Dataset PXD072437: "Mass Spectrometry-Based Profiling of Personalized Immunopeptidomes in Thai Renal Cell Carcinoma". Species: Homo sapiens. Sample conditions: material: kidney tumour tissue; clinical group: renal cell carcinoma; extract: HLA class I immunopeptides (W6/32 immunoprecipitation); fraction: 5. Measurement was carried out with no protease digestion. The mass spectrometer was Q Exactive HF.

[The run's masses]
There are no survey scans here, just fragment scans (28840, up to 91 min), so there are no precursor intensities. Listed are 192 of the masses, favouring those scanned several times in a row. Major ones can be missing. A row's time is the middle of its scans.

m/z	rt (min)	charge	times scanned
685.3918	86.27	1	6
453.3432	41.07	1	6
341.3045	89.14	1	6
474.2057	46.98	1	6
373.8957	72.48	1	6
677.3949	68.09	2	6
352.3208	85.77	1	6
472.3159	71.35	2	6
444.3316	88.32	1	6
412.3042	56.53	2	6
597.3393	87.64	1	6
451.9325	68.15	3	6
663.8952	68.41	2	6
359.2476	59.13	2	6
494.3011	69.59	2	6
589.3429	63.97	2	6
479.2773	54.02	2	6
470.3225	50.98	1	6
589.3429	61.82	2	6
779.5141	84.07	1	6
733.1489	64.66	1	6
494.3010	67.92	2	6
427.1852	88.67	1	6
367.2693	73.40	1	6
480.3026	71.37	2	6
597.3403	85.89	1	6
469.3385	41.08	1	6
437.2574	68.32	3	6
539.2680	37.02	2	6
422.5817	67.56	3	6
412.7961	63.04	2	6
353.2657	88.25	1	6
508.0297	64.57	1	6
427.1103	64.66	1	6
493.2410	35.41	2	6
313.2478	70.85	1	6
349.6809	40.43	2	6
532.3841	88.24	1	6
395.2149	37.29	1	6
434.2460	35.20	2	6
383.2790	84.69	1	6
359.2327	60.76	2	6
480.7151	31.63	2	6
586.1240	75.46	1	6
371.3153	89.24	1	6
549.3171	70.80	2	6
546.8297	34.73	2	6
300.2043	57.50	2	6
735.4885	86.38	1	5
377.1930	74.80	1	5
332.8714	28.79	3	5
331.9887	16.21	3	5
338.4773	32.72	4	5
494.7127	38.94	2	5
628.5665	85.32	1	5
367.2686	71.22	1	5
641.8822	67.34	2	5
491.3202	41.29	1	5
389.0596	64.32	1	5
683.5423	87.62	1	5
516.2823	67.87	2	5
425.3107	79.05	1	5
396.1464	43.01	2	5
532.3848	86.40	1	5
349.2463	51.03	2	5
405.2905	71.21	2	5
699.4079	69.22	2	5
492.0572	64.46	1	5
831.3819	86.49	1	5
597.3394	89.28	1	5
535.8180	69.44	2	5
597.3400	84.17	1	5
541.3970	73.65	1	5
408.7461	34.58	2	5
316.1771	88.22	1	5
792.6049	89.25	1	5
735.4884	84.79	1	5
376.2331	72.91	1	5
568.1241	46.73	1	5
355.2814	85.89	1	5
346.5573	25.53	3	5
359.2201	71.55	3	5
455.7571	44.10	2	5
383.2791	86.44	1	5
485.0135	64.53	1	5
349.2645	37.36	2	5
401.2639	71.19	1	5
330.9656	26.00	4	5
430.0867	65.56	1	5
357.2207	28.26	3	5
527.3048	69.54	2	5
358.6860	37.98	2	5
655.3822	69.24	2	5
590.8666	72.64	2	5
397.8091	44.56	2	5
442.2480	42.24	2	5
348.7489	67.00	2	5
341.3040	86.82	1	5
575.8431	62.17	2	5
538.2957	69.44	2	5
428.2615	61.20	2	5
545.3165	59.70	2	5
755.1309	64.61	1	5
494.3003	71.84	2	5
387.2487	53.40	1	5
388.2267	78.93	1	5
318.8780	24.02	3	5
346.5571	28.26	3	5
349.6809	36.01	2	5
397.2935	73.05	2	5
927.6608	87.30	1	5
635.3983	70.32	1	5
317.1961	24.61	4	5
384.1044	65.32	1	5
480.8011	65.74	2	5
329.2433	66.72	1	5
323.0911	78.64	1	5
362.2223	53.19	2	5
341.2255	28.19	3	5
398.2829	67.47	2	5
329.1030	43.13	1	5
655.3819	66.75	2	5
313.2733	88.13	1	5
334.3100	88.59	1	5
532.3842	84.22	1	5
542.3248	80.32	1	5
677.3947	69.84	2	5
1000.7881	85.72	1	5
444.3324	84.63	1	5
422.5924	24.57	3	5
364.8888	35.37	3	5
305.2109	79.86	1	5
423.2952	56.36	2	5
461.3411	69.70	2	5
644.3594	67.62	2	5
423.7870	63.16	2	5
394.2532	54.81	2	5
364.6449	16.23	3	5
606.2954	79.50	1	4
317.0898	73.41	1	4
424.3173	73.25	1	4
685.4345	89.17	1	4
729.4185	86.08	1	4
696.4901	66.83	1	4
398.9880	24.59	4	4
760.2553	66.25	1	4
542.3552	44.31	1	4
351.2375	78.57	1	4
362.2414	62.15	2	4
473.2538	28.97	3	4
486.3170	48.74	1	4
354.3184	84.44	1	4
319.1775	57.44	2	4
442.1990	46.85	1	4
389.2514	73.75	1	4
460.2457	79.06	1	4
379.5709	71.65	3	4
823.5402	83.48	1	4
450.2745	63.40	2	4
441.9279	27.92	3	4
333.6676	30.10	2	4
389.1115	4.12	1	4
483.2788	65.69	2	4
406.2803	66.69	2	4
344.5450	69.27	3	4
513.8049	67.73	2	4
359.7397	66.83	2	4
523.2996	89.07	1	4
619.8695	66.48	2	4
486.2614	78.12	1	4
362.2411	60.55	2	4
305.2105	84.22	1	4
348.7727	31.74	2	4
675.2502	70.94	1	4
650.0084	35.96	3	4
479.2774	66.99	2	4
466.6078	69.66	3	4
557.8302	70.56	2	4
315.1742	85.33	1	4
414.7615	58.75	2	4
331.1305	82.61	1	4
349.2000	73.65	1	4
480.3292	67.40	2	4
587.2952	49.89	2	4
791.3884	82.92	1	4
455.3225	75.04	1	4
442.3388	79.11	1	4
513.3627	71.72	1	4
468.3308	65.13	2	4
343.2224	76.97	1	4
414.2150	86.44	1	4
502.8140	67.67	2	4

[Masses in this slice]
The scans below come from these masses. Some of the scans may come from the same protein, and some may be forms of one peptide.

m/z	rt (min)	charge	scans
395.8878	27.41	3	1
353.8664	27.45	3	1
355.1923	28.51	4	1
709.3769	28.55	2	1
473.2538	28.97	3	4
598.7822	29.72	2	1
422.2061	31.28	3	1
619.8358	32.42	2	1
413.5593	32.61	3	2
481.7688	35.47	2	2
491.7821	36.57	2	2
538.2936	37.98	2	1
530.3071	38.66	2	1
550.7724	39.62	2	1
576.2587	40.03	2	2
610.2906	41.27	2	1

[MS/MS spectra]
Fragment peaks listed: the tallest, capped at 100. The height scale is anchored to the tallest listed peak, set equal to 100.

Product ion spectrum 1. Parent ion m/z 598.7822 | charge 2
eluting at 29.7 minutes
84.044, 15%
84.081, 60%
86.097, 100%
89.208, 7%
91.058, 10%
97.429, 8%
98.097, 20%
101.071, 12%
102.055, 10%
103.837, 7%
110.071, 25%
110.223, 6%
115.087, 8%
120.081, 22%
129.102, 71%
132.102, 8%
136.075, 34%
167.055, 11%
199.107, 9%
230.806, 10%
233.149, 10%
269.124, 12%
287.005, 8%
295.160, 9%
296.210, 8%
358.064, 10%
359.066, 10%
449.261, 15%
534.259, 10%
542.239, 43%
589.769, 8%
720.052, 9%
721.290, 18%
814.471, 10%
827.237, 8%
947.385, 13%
Best candidate: not identified

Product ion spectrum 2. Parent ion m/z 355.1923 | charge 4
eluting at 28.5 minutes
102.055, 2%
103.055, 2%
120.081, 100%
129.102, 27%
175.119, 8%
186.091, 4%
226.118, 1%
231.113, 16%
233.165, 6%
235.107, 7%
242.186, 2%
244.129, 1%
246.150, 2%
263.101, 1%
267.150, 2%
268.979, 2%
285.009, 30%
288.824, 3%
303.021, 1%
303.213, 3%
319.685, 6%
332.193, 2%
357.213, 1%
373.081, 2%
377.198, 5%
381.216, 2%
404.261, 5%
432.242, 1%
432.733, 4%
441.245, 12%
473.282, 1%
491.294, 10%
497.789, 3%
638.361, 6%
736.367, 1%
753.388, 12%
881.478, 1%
Best candidate: EFFLKDFSTKR 0.99
From: Collagen alpha-3(VI) chain (COL6A3, P12111)
Peak assignments: y1 (175.119) | y2 (303.213) | y3 (404.261) | y4 (491.294) | y4²⁺ (246.150) | y5 (638.361) | y5²⁺ (319.685) | y6 (753.388) | y6²⁺ (377.198) | y7 (881.478) | y7²⁺ (441.245) | y8²⁺ (497.789) | y8³⁺ (332.193) | y9³⁺ (381.216) | y4-H2O (473.282) | y6-NH3 (736.367) | y7-H2O²⁺ (432.242) | y7-NH3²⁺ (432.733) | a1 (102.055) | internal FS (235.107) | internal LK (242.186) | internal KD (244.129) | internal DF (263.101) | internal LKD (357.213) | imm(F) (120.081)

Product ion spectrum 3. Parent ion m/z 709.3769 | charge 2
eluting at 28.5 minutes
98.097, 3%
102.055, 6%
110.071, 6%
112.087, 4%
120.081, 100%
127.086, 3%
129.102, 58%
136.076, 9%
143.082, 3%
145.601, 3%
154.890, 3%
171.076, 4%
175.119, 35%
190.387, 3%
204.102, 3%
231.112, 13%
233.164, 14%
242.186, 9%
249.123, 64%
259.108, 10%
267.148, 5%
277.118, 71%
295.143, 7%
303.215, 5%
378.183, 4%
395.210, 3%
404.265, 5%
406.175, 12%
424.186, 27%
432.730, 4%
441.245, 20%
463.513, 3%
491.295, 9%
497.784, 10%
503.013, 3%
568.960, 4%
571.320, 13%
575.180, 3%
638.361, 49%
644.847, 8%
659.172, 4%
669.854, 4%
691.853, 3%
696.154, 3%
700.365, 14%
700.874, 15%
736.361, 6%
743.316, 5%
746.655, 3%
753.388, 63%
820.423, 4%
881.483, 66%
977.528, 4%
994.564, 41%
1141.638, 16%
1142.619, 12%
Same neutral mass as scan 2, in a different charge state and at about the same time. Recurring here: that scan's y2, y3, y4, y5, y6, y7, y7²⁺ and y8²⁺.
Best candidate: EFFLKDFSTKR 0.99
From: Collagen alpha-3(VI) chain (COL6A3, P12111)
Peak assignments: y1 (175.119) | y2 (303.215) | y3 (404.265) | y4 (491.295) | y5 (638.361) | y6 (753.388) | y7 (881.483) | y7²⁺ (441.245) | y8 (994.564) | y8²⁺ (497.784) | y9 (1141.638) | y9²⁺ (571.320) | y10²⁺ (644.847) | b2 (277.118) | b3 (424.186) | y6-NH3 (736.361) | y7-NH3²⁺ (432.730) | y8-NH3 (977.528) | b2-H2O (259.108) | b3-H2O (406.175) | a1 (102.055) | a2 (249.123) | p-H2O²⁺ (700.365) | p-NH3²⁺ (700.874) | internal LK (242.186) | internal FF-CO (267.148) | internal FF (295.143) | imm(R-NH3) (112.087) | imm(F) (120.081)

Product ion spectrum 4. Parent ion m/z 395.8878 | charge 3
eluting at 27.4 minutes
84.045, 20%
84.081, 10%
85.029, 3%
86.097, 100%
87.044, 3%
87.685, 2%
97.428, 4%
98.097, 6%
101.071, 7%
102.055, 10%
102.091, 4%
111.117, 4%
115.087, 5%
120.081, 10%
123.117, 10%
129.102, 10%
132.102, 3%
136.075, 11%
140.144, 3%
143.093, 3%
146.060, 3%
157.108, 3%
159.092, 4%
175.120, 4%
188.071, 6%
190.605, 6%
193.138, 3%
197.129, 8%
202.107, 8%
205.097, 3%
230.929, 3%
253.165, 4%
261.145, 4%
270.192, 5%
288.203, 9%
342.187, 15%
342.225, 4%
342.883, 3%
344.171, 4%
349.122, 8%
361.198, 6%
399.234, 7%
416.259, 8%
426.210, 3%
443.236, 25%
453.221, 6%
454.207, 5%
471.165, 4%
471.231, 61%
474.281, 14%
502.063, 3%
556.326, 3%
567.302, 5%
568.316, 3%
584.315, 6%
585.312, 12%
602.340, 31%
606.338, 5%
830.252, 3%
Best candidate: RANELQLRW 0.99
From: Plectin (PLEC, Q15149)
Peak assignments: y1 (205.097) | y2 (361.198) | y3 (474.281) | y4 (602.340) | b3 (342.187) | b4 (471.231) | b5 (584.315) | y2-NH3 (344.171) | y4-NH3 (585.312) | b4-H2O (453.221) | b4-NH3 (454.207) | a4 (443.236) | internal LR (270.192) | imm(E-H2O) (84.045) | imm(L/I) (86.097) | imm(Q) (101.071) | imm(E) (102.055) | imm(W) (159.092)

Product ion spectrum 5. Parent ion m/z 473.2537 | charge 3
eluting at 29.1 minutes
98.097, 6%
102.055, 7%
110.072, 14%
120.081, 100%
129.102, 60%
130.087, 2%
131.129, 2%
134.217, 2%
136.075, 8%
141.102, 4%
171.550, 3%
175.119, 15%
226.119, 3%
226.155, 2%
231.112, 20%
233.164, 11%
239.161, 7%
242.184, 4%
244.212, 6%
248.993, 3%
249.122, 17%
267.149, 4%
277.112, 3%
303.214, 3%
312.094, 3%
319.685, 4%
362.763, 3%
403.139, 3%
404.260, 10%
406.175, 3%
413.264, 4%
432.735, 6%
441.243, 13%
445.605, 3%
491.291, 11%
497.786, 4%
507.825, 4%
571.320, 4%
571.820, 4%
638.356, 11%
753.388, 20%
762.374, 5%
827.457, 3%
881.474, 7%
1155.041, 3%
The same neutral mass as scan 3, at another charge. The peaks in common include scan 3's y3, y4, y5, y6, y7, y7²⁺, y8²⁺ and y9²⁺.
Best candidate: EFFLKDFSTKR 0.99
From: Collagen alpha-3(VI) chain (COL6A3, P12111)
Peak assignments: y1 (175.119) | y2 (303.214) | y3 (404.260) | y4 (491.291) | y5 (638.356) | y5²⁺ (319.685) | y6 (753.388) | y7 (881.474) | y7²⁺ (441.243) | y8²⁺ (497.786) | y9²⁺ (571.320) | y7-NH3²⁺ (432.735) | b3-H2O (406.175) | b6-H2O (762.374) | a1 (102.055) | a2 (249.122) | internal LK (242.184) | imm(F) (120.081) | y9²⁺+i (571.820)

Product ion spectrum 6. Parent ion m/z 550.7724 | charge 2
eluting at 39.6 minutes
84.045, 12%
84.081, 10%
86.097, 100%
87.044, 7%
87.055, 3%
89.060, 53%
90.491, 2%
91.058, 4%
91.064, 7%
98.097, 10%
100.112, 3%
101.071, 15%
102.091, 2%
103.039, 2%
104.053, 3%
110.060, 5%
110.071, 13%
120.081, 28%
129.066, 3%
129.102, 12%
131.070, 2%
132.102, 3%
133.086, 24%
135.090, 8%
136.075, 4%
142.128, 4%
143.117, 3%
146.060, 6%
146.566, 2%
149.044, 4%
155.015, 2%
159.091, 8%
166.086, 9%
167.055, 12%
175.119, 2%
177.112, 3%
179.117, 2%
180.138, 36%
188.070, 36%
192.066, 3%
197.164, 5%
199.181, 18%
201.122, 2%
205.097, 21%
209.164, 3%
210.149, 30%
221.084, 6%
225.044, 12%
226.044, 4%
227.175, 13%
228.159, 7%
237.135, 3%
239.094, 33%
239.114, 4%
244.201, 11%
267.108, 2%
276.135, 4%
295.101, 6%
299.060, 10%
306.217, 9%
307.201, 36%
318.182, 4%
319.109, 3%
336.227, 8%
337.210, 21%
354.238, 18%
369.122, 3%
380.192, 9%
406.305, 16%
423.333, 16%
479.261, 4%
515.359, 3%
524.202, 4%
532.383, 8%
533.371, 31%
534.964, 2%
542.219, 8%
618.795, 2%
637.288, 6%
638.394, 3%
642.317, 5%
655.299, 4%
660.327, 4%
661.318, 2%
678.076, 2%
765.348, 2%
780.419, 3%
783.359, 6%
Best candidate: HTTDSLQLW 0.70
From: Trafficking protein particle complex subunit 12 (TRAPPC12, Q8WVT3), if the peptide is right
Peak assignments: y1 (205.097) | y2 (318.182) | b2 (239.114) | b5 (542.219) | b6 (655.299) | b7 (783.359) | b5-H2O (524.202) | b6-H2O (637.288) | b7-H2O (765.348) | imm(Q-NH3) (84.045) | imm(L/I) (86.097) | imm(Q) (101.071) | imm(H) (110.071) | imm(W) (159.091)

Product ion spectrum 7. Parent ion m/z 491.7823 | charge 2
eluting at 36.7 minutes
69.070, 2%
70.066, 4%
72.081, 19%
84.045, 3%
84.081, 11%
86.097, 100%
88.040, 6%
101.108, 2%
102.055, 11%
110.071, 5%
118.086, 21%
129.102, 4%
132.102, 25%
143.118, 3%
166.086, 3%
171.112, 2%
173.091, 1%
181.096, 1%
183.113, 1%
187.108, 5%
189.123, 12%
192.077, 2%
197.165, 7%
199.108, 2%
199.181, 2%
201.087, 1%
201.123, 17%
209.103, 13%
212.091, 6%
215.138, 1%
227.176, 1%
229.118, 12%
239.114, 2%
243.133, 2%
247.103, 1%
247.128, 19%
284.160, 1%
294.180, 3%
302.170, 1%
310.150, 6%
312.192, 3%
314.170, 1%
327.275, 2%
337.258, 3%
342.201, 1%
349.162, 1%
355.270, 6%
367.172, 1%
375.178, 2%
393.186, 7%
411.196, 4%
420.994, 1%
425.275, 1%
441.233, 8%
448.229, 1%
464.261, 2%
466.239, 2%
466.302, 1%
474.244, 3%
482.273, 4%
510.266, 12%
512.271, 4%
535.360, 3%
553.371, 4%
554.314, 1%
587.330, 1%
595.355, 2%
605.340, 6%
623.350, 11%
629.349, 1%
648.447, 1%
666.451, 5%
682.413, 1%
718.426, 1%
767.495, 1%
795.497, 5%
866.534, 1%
Best candidate: AHTTVIIDL 0.99
From: All-trans retinoic acid-induced differentiation factor (ATRAID, Q6UW56)
Peak assignments: y1 (132.102) | y2 (247.128) | b2 (209.103) | b3 (310.150) | b4 (411.196) | b5 (510.266) | b6 (623.350) | y2-H2O (229.118) | y3-H2O (342.201) | b4-H2O (393.186) | b6-H2O (605.340) | b7-H2O (718.426) | a5 (482.273) | a6 (595.355) | internal TV-H2O (183.113) | internal II-CO (199.181) | internal TV (201.123) | internal II (227.176) | internal HT (239.114) | internal TTV-H2O (284.160) | internal TTV (302.170) | imm(V) (72.081) | imm(L/I) (86.097) | imm(D) (88.040) | imm(H) (110.071)

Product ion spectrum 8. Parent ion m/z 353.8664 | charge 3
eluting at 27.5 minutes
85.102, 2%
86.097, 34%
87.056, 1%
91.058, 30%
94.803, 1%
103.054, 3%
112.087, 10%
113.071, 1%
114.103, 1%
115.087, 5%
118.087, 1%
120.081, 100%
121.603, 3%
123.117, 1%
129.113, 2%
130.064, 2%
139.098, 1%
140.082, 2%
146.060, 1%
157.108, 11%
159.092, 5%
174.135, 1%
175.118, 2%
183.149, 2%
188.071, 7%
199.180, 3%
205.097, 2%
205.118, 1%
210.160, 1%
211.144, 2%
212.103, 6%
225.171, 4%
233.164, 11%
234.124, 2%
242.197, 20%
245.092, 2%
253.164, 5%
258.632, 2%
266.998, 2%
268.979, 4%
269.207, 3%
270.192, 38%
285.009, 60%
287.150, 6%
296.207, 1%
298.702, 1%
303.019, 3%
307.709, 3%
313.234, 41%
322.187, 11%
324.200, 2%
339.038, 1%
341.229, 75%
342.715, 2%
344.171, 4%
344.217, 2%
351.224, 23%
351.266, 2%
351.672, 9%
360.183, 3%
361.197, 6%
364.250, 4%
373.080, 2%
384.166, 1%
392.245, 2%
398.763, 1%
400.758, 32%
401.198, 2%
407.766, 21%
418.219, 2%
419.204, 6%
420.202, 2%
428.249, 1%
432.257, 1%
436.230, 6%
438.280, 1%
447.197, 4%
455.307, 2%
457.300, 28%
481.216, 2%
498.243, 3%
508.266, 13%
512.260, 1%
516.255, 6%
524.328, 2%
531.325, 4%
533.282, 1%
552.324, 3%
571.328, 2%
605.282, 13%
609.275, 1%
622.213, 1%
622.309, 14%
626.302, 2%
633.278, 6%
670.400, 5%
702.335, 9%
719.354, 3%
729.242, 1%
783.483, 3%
Best candidate: RLAPNFRW 0.99
From: Protein BEX3 (BEX3, Q00994)
Peak assignments: y1 (205.097) | y2 (361.197) | y3 (508.266) | y4 (622.309) | y5 (719.354) | y5²⁺ (360.183) | b2 (270.192) | b3 (341.229) | b4 (438.280) | b5 (552.324) | b7²⁺ (428.249) | y2-NH3 (344.171) | y4-NH3 (605.282) | y5-NH3 (702.335) | y5-NH3²⁺ (351.672) | b2-NH3 (253.164) | b3-NH3 (324.200) | a1 (129.113) | a2 (242.197) | a3 (313.234) | a5 (524.328) | internal PN (212.103) | internal NFR (418.219) | imm(L/I) (86.097) | imm(N) (87.056) | imm(R-NH3) (112.087) | imm(F) (120.081) | imm(W) (159.092)

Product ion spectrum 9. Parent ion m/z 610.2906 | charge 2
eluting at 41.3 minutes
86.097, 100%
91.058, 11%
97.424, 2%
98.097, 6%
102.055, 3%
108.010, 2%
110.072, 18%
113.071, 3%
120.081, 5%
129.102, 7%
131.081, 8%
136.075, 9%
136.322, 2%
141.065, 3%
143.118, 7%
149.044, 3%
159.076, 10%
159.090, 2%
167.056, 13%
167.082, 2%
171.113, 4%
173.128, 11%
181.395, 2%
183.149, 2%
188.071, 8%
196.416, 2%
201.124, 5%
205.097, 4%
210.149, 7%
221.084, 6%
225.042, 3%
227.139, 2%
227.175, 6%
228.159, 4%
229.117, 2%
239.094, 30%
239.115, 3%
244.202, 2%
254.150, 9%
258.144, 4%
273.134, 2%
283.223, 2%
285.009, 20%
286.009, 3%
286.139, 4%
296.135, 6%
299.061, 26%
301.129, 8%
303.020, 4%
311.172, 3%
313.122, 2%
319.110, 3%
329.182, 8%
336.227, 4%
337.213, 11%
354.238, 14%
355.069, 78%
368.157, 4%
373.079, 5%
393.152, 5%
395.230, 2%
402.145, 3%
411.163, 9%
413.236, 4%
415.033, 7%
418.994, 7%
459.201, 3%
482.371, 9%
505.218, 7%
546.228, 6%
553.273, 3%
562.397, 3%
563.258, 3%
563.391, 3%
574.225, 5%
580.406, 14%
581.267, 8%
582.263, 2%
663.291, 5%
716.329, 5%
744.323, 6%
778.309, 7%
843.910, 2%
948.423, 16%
Best candidate: ASLGIDGTHYW 0.99
From: Dihydropyrimidinase-related protein 3 (DPYSL3, Q14195)
Peak assignments: y1 (205.097) | y2 (368.157) | y3 (505.218) | y5 (663.291) | y6 (778.309) | y8 (948.423) | b2 (159.076) | b4 (329.182) | b2-H2O (141.065) | b3-H2O (254.150) | b4-H2O (311.172) | a2 (131.081) | internal SLG (258.144) | internal GID (286.139) | internal GTH (296.135) | internal DGTH (411.163) | internal GTHY (459.201) | imm(L/I) (86.097) | imm(H) (110.072) | imm(Y) (136.075) | imm(W) (159.090)

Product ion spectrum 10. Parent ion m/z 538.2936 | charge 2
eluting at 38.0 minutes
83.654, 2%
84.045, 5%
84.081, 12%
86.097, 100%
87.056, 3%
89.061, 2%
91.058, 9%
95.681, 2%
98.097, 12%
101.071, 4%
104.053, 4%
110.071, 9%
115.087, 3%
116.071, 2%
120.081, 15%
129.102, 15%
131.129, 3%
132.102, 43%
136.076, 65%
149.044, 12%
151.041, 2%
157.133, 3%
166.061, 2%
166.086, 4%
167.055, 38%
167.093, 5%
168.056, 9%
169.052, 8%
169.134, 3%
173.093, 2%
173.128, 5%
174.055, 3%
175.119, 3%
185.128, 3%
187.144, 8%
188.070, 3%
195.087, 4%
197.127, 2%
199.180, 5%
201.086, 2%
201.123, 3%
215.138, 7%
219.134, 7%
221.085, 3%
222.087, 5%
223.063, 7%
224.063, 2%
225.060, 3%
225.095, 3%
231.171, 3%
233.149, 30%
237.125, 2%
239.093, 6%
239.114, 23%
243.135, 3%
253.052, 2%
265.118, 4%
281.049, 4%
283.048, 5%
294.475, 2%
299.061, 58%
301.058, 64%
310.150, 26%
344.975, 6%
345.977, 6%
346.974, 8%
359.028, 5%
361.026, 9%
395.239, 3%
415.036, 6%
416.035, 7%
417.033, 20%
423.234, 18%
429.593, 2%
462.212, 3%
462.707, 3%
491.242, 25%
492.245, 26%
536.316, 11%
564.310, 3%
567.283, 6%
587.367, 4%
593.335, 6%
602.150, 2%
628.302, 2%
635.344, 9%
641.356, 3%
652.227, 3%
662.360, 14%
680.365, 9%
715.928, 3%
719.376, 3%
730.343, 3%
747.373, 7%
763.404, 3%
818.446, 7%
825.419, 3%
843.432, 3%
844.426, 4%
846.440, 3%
Best candidate: THALLGSYTL 0.99
From: Band 4.1-like protein 2 (EPB41L2, O43491)
Peak assignments: y1 (132.102) | y2 (233.149) | b2 (239.114) | b3 (310.150) | b4 (423.234) | b5 (536.316) | b6 (593.335) | b7 (680.365) | b8 (843.432) | y2-H2O (215.138) | y6-H2O (635.344) | b7-H2O (662.360) | b8-H2O (825.419) | a4 (395.239) | imm(L/I) (86.097) | imm(H) (110.071) | imm(Y) (136.076)

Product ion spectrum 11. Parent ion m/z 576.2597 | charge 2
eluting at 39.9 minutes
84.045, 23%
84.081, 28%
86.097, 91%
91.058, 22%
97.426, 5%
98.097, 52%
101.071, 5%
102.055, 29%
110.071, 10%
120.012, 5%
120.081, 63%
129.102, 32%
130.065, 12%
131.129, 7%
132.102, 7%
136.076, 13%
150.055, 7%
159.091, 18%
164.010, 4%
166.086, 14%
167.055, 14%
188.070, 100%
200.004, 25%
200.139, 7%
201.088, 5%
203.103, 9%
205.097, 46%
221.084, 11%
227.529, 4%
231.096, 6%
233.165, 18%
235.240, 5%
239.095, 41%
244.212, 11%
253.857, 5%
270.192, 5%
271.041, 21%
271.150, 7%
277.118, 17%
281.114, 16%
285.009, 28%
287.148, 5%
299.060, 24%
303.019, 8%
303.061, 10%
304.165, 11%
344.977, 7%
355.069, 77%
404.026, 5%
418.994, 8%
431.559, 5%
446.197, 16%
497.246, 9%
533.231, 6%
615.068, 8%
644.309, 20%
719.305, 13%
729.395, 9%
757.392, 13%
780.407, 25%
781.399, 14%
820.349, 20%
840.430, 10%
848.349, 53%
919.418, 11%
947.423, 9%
Best candidate: RSSDSWEVW 0.90
From: ADP-ribosylation factor GTPase-activating protein 1 (ARFGAP1, Q8N6T3)
Peak assignments: y1 (205.097) | y2 (304.165) | b4 (446.197) | b5 (533.231) | b6 (719.305) | b7 (848.349) | b8 (947.423) | a8 (919.418) | imm(E-H2O) (84.045) | imm(E) (102.055) | imm(W) (159.091)

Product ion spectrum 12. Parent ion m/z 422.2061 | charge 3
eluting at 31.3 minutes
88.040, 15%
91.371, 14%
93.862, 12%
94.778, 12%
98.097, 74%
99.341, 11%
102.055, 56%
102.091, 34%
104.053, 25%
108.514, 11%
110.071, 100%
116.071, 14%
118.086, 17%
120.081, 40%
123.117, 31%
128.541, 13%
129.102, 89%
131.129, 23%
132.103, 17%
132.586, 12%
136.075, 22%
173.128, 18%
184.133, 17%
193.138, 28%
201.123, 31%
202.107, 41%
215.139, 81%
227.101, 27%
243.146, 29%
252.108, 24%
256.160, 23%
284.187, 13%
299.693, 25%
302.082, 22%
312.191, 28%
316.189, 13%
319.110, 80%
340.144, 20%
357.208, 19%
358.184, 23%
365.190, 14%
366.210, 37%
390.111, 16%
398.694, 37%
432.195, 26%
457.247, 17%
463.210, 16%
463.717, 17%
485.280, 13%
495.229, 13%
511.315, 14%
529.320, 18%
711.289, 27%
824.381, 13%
Best candidate: no peptide assigned

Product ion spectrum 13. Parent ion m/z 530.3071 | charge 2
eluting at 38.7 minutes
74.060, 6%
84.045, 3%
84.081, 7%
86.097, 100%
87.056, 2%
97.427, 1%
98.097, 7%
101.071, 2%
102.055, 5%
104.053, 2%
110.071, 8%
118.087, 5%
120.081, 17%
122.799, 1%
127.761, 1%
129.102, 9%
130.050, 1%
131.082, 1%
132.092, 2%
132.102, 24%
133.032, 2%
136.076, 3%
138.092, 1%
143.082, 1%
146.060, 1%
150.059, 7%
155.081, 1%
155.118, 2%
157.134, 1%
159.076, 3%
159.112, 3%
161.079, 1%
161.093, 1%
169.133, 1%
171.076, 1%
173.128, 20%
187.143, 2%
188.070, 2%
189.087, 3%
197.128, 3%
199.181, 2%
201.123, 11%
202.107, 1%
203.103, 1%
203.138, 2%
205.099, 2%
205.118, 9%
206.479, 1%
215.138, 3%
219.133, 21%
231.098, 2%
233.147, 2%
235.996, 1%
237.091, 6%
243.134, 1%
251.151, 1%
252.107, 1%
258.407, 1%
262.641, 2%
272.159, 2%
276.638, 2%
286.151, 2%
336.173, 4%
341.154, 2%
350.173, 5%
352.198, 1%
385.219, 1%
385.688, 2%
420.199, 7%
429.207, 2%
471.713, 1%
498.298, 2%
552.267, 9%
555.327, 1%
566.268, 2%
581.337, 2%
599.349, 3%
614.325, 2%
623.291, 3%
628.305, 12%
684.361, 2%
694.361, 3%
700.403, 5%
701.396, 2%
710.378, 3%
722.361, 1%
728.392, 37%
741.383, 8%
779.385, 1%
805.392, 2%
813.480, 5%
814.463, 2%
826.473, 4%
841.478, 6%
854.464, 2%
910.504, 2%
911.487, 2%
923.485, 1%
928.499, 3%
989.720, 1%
Best candidate: ERVLTEISL 0.99
From: Dymeclin (DYM, Q7RTS9)
Peak assignments: y1 (132.102) | y2 (219.133) | b2 (286.151) | b3 (385.219) | b4 (498.298) | b5 (599.349) | b6 (728.392) | b7 (841.478) | b8 (928.499) | y2-H2O (201.123) | b5-H2O (581.337) | b6-H2O (710.378) | b8-H2O (910.504) | b8-NH3 (911.487) | a1 (102.055) | a7 (813.480) | internal LT-CO (187.143) | internal LT-H2O (197.128) | internal TE-CO (203.103) | internal LT (215.138) | internal TE (231.098) | internal EI (243.134) | imm(T) (74.060) | imm(E-H2O) (84.045) | imm(L/I) (86.097)

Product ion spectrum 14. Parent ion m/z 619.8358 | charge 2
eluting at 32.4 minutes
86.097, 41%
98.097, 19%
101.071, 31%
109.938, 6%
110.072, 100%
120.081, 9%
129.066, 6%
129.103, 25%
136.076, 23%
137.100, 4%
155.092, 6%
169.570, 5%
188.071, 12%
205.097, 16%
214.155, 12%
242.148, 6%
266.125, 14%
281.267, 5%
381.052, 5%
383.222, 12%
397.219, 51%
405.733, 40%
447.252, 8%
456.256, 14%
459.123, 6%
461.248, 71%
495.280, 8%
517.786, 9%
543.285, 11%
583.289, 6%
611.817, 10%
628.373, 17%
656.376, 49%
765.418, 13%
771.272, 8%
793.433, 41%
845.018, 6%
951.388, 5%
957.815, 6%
Best candidate: RAIDSIHQLW 0.99
From: Histone-lysine N-methyltransferase, H3 lysine-79 specific (DOT1L, Q8TEK3)
Peak assignments: y1 (205.097) | y4 (583.289) | b4 (456.256) | b5 (543.285) | b6 (656.376) | b7 (793.433) | b7²⁺ (397.219) | b8²⁺ (461.248) | b9²⁺ (517.786) | a6 (628.373) | internal QL-CO (214.155) | internal QL (242.148) | internal HQ (266.125) | imm(L/I) (86.097) | imm(Q) (101.071) | imm(H) (110.072)

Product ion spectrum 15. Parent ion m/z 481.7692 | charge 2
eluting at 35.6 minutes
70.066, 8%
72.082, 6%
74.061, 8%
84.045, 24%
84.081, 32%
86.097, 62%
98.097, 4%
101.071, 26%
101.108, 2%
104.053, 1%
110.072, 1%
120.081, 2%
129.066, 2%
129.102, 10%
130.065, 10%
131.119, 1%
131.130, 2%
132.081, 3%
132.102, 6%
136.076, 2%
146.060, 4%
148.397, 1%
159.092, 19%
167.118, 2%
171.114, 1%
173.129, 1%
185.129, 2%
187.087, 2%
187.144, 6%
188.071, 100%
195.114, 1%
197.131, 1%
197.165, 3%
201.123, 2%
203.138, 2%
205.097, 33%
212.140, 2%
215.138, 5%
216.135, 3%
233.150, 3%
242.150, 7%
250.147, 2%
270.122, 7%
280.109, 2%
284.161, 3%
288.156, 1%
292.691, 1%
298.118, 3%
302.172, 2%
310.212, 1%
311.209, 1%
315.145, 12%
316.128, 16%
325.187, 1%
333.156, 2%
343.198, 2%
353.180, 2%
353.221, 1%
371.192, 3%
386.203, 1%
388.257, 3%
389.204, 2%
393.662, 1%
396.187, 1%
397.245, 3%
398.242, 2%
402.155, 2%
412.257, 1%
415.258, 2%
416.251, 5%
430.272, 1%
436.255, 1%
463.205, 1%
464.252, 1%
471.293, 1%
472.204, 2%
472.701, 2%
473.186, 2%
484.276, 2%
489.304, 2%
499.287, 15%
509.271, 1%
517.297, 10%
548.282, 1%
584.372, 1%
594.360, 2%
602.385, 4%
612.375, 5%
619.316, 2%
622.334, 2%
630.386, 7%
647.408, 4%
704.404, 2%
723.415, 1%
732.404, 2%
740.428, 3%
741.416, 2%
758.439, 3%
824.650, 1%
Best candidate: KSSLTLQW 0.90
From: Fibronectin type III domain-containing protein 3B (FNDC3B, Q53EP0)
Peak assignments: y1 (205.097) | y2 (333.156) | b2 (216.135) | b4 (416.251) | b5 (517.297) | b6 (630.386) | b7 (758.439) | y1-H2O (187.087) | y2-H2O (315.145) | y2-NH3 (316.128) | b4-H2O (398.242) | b5-H2O (499.287) | b5-H2O²⁺ (250.147) | b6-H2O (612.375) | b7-H2O (740.428) | b7-NH3 (741.416) | a1 (101.108) | a4 (388.257) | a5 (489.304) | a6 (602.385) | internal SLT-H2O (284.161) | internal SSL (288.156) | internal SLT (302.172) | internal TLQ-H2O (325.187) | internal TLQ (343.198) | internal SSLT (389.204) | internal SLTL (415.258) | imm(T) (74.061) | imm(Q-NH3) (84.045) | imm(K-NH3) (84.081) | imm(L/I) (86.097) | imm(Q) (101.071) | imm(W) (159.092)

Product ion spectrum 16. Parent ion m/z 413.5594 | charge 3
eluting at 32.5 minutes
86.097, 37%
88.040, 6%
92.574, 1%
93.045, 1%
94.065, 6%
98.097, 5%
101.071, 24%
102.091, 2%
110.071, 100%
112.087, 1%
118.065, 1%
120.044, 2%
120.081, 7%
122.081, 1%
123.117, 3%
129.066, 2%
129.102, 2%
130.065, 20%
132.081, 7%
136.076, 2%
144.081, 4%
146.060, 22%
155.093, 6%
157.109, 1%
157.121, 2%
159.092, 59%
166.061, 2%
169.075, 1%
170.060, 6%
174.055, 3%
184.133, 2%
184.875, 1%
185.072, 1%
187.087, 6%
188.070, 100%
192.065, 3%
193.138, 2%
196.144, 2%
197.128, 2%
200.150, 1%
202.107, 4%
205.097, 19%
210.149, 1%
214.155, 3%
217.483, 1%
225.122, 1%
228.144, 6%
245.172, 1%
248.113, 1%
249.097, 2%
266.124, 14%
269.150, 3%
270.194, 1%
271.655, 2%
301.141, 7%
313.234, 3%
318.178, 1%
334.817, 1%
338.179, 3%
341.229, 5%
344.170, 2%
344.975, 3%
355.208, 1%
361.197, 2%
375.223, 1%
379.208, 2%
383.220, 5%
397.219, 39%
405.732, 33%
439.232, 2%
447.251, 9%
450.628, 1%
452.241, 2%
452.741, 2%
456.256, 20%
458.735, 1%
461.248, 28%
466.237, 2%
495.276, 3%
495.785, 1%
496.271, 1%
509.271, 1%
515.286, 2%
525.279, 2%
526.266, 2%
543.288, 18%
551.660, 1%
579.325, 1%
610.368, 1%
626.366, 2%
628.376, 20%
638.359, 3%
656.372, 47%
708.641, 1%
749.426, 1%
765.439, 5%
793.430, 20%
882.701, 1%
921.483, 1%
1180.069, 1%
Same neutral mass as scan 14, at another charge and at about the same time. The peaks in common include scan 14's b4, b5, b6, b7, b7²⁺, b8²⁺ and y1.
Best candidate: RAIDSIHQLW 0.99
From: Histone-lysine N-methyltransferase, H3 lysine-79 specific (DOT1L, Q8TEK3)
Peak assignments: y1 (205.097) | y2 (318.178) | b2 (228.144) | b3 (341.229) | b4 (456.256) | b5 (543.288) | b6 (656.372) | b7 (793.430) | b7²⁺ (397.219) | b8 (921.483) | b8²⁺ (461.248) | y1-H2O (187.087) | b4-NH3 (439.232) | b5-H2O (525.279) | b5-NH3 (526.266) | b6-H2O (638.359) | b8-H2O²⁺ (452.241) | b9-NH3²⁺ (509.271) | a2 (200.150) | a3 (313.234) | a6 (628.376) | a7 (765.439) | internal HQ (266.124) | internal IHQ (379.208) | internal SIHQ (466.237) | imm(L/I) (86.097) | imm(D) (88.040) | imm(Q) (101.071) | imm(H) (110.071) | imm(R-NH3) (112.087) | imm(W) (159.092)

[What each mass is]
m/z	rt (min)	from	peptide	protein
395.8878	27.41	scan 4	RANELQLRW	PLEC
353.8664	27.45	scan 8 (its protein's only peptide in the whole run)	RLAPNFRW	BEX3 (rests on one peptide)
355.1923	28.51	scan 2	EFFLKDFSTKR	COL6A3
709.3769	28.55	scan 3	EFFLKDFSTKR	COL6A3
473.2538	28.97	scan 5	EFFLKDFSTKR	COL6A3
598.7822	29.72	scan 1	unassigned	-
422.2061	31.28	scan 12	unassigned	-
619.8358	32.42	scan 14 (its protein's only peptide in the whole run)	RAIDSIHQLW	DOT1L (rests on one peptide)
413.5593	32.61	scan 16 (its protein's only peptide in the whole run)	RAIDSIHQLW	DOT1L (rests on one peptide)
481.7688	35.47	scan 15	KSSLTLQW	FNDC3B
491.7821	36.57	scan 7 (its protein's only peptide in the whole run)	AHTTVIIDL	ATRAID (rests on one peptide)
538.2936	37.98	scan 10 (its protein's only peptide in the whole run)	THALLGSYTL	EPB41L2 (rests on one peptide)
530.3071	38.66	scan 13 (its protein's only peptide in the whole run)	ERVLTEISL	DYM (rests on one peptide)
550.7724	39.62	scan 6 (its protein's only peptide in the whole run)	HTTDSLQLW (uncertain)	TRAPPC12, if the peptide is right (rests on one peptide)
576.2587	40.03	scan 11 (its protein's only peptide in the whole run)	RSSDSWEVW	ARFGAP1 (rests on one peptide)
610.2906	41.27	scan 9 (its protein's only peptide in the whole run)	ASLGIDGTHYW	DPYSL3 (rests on one peptide)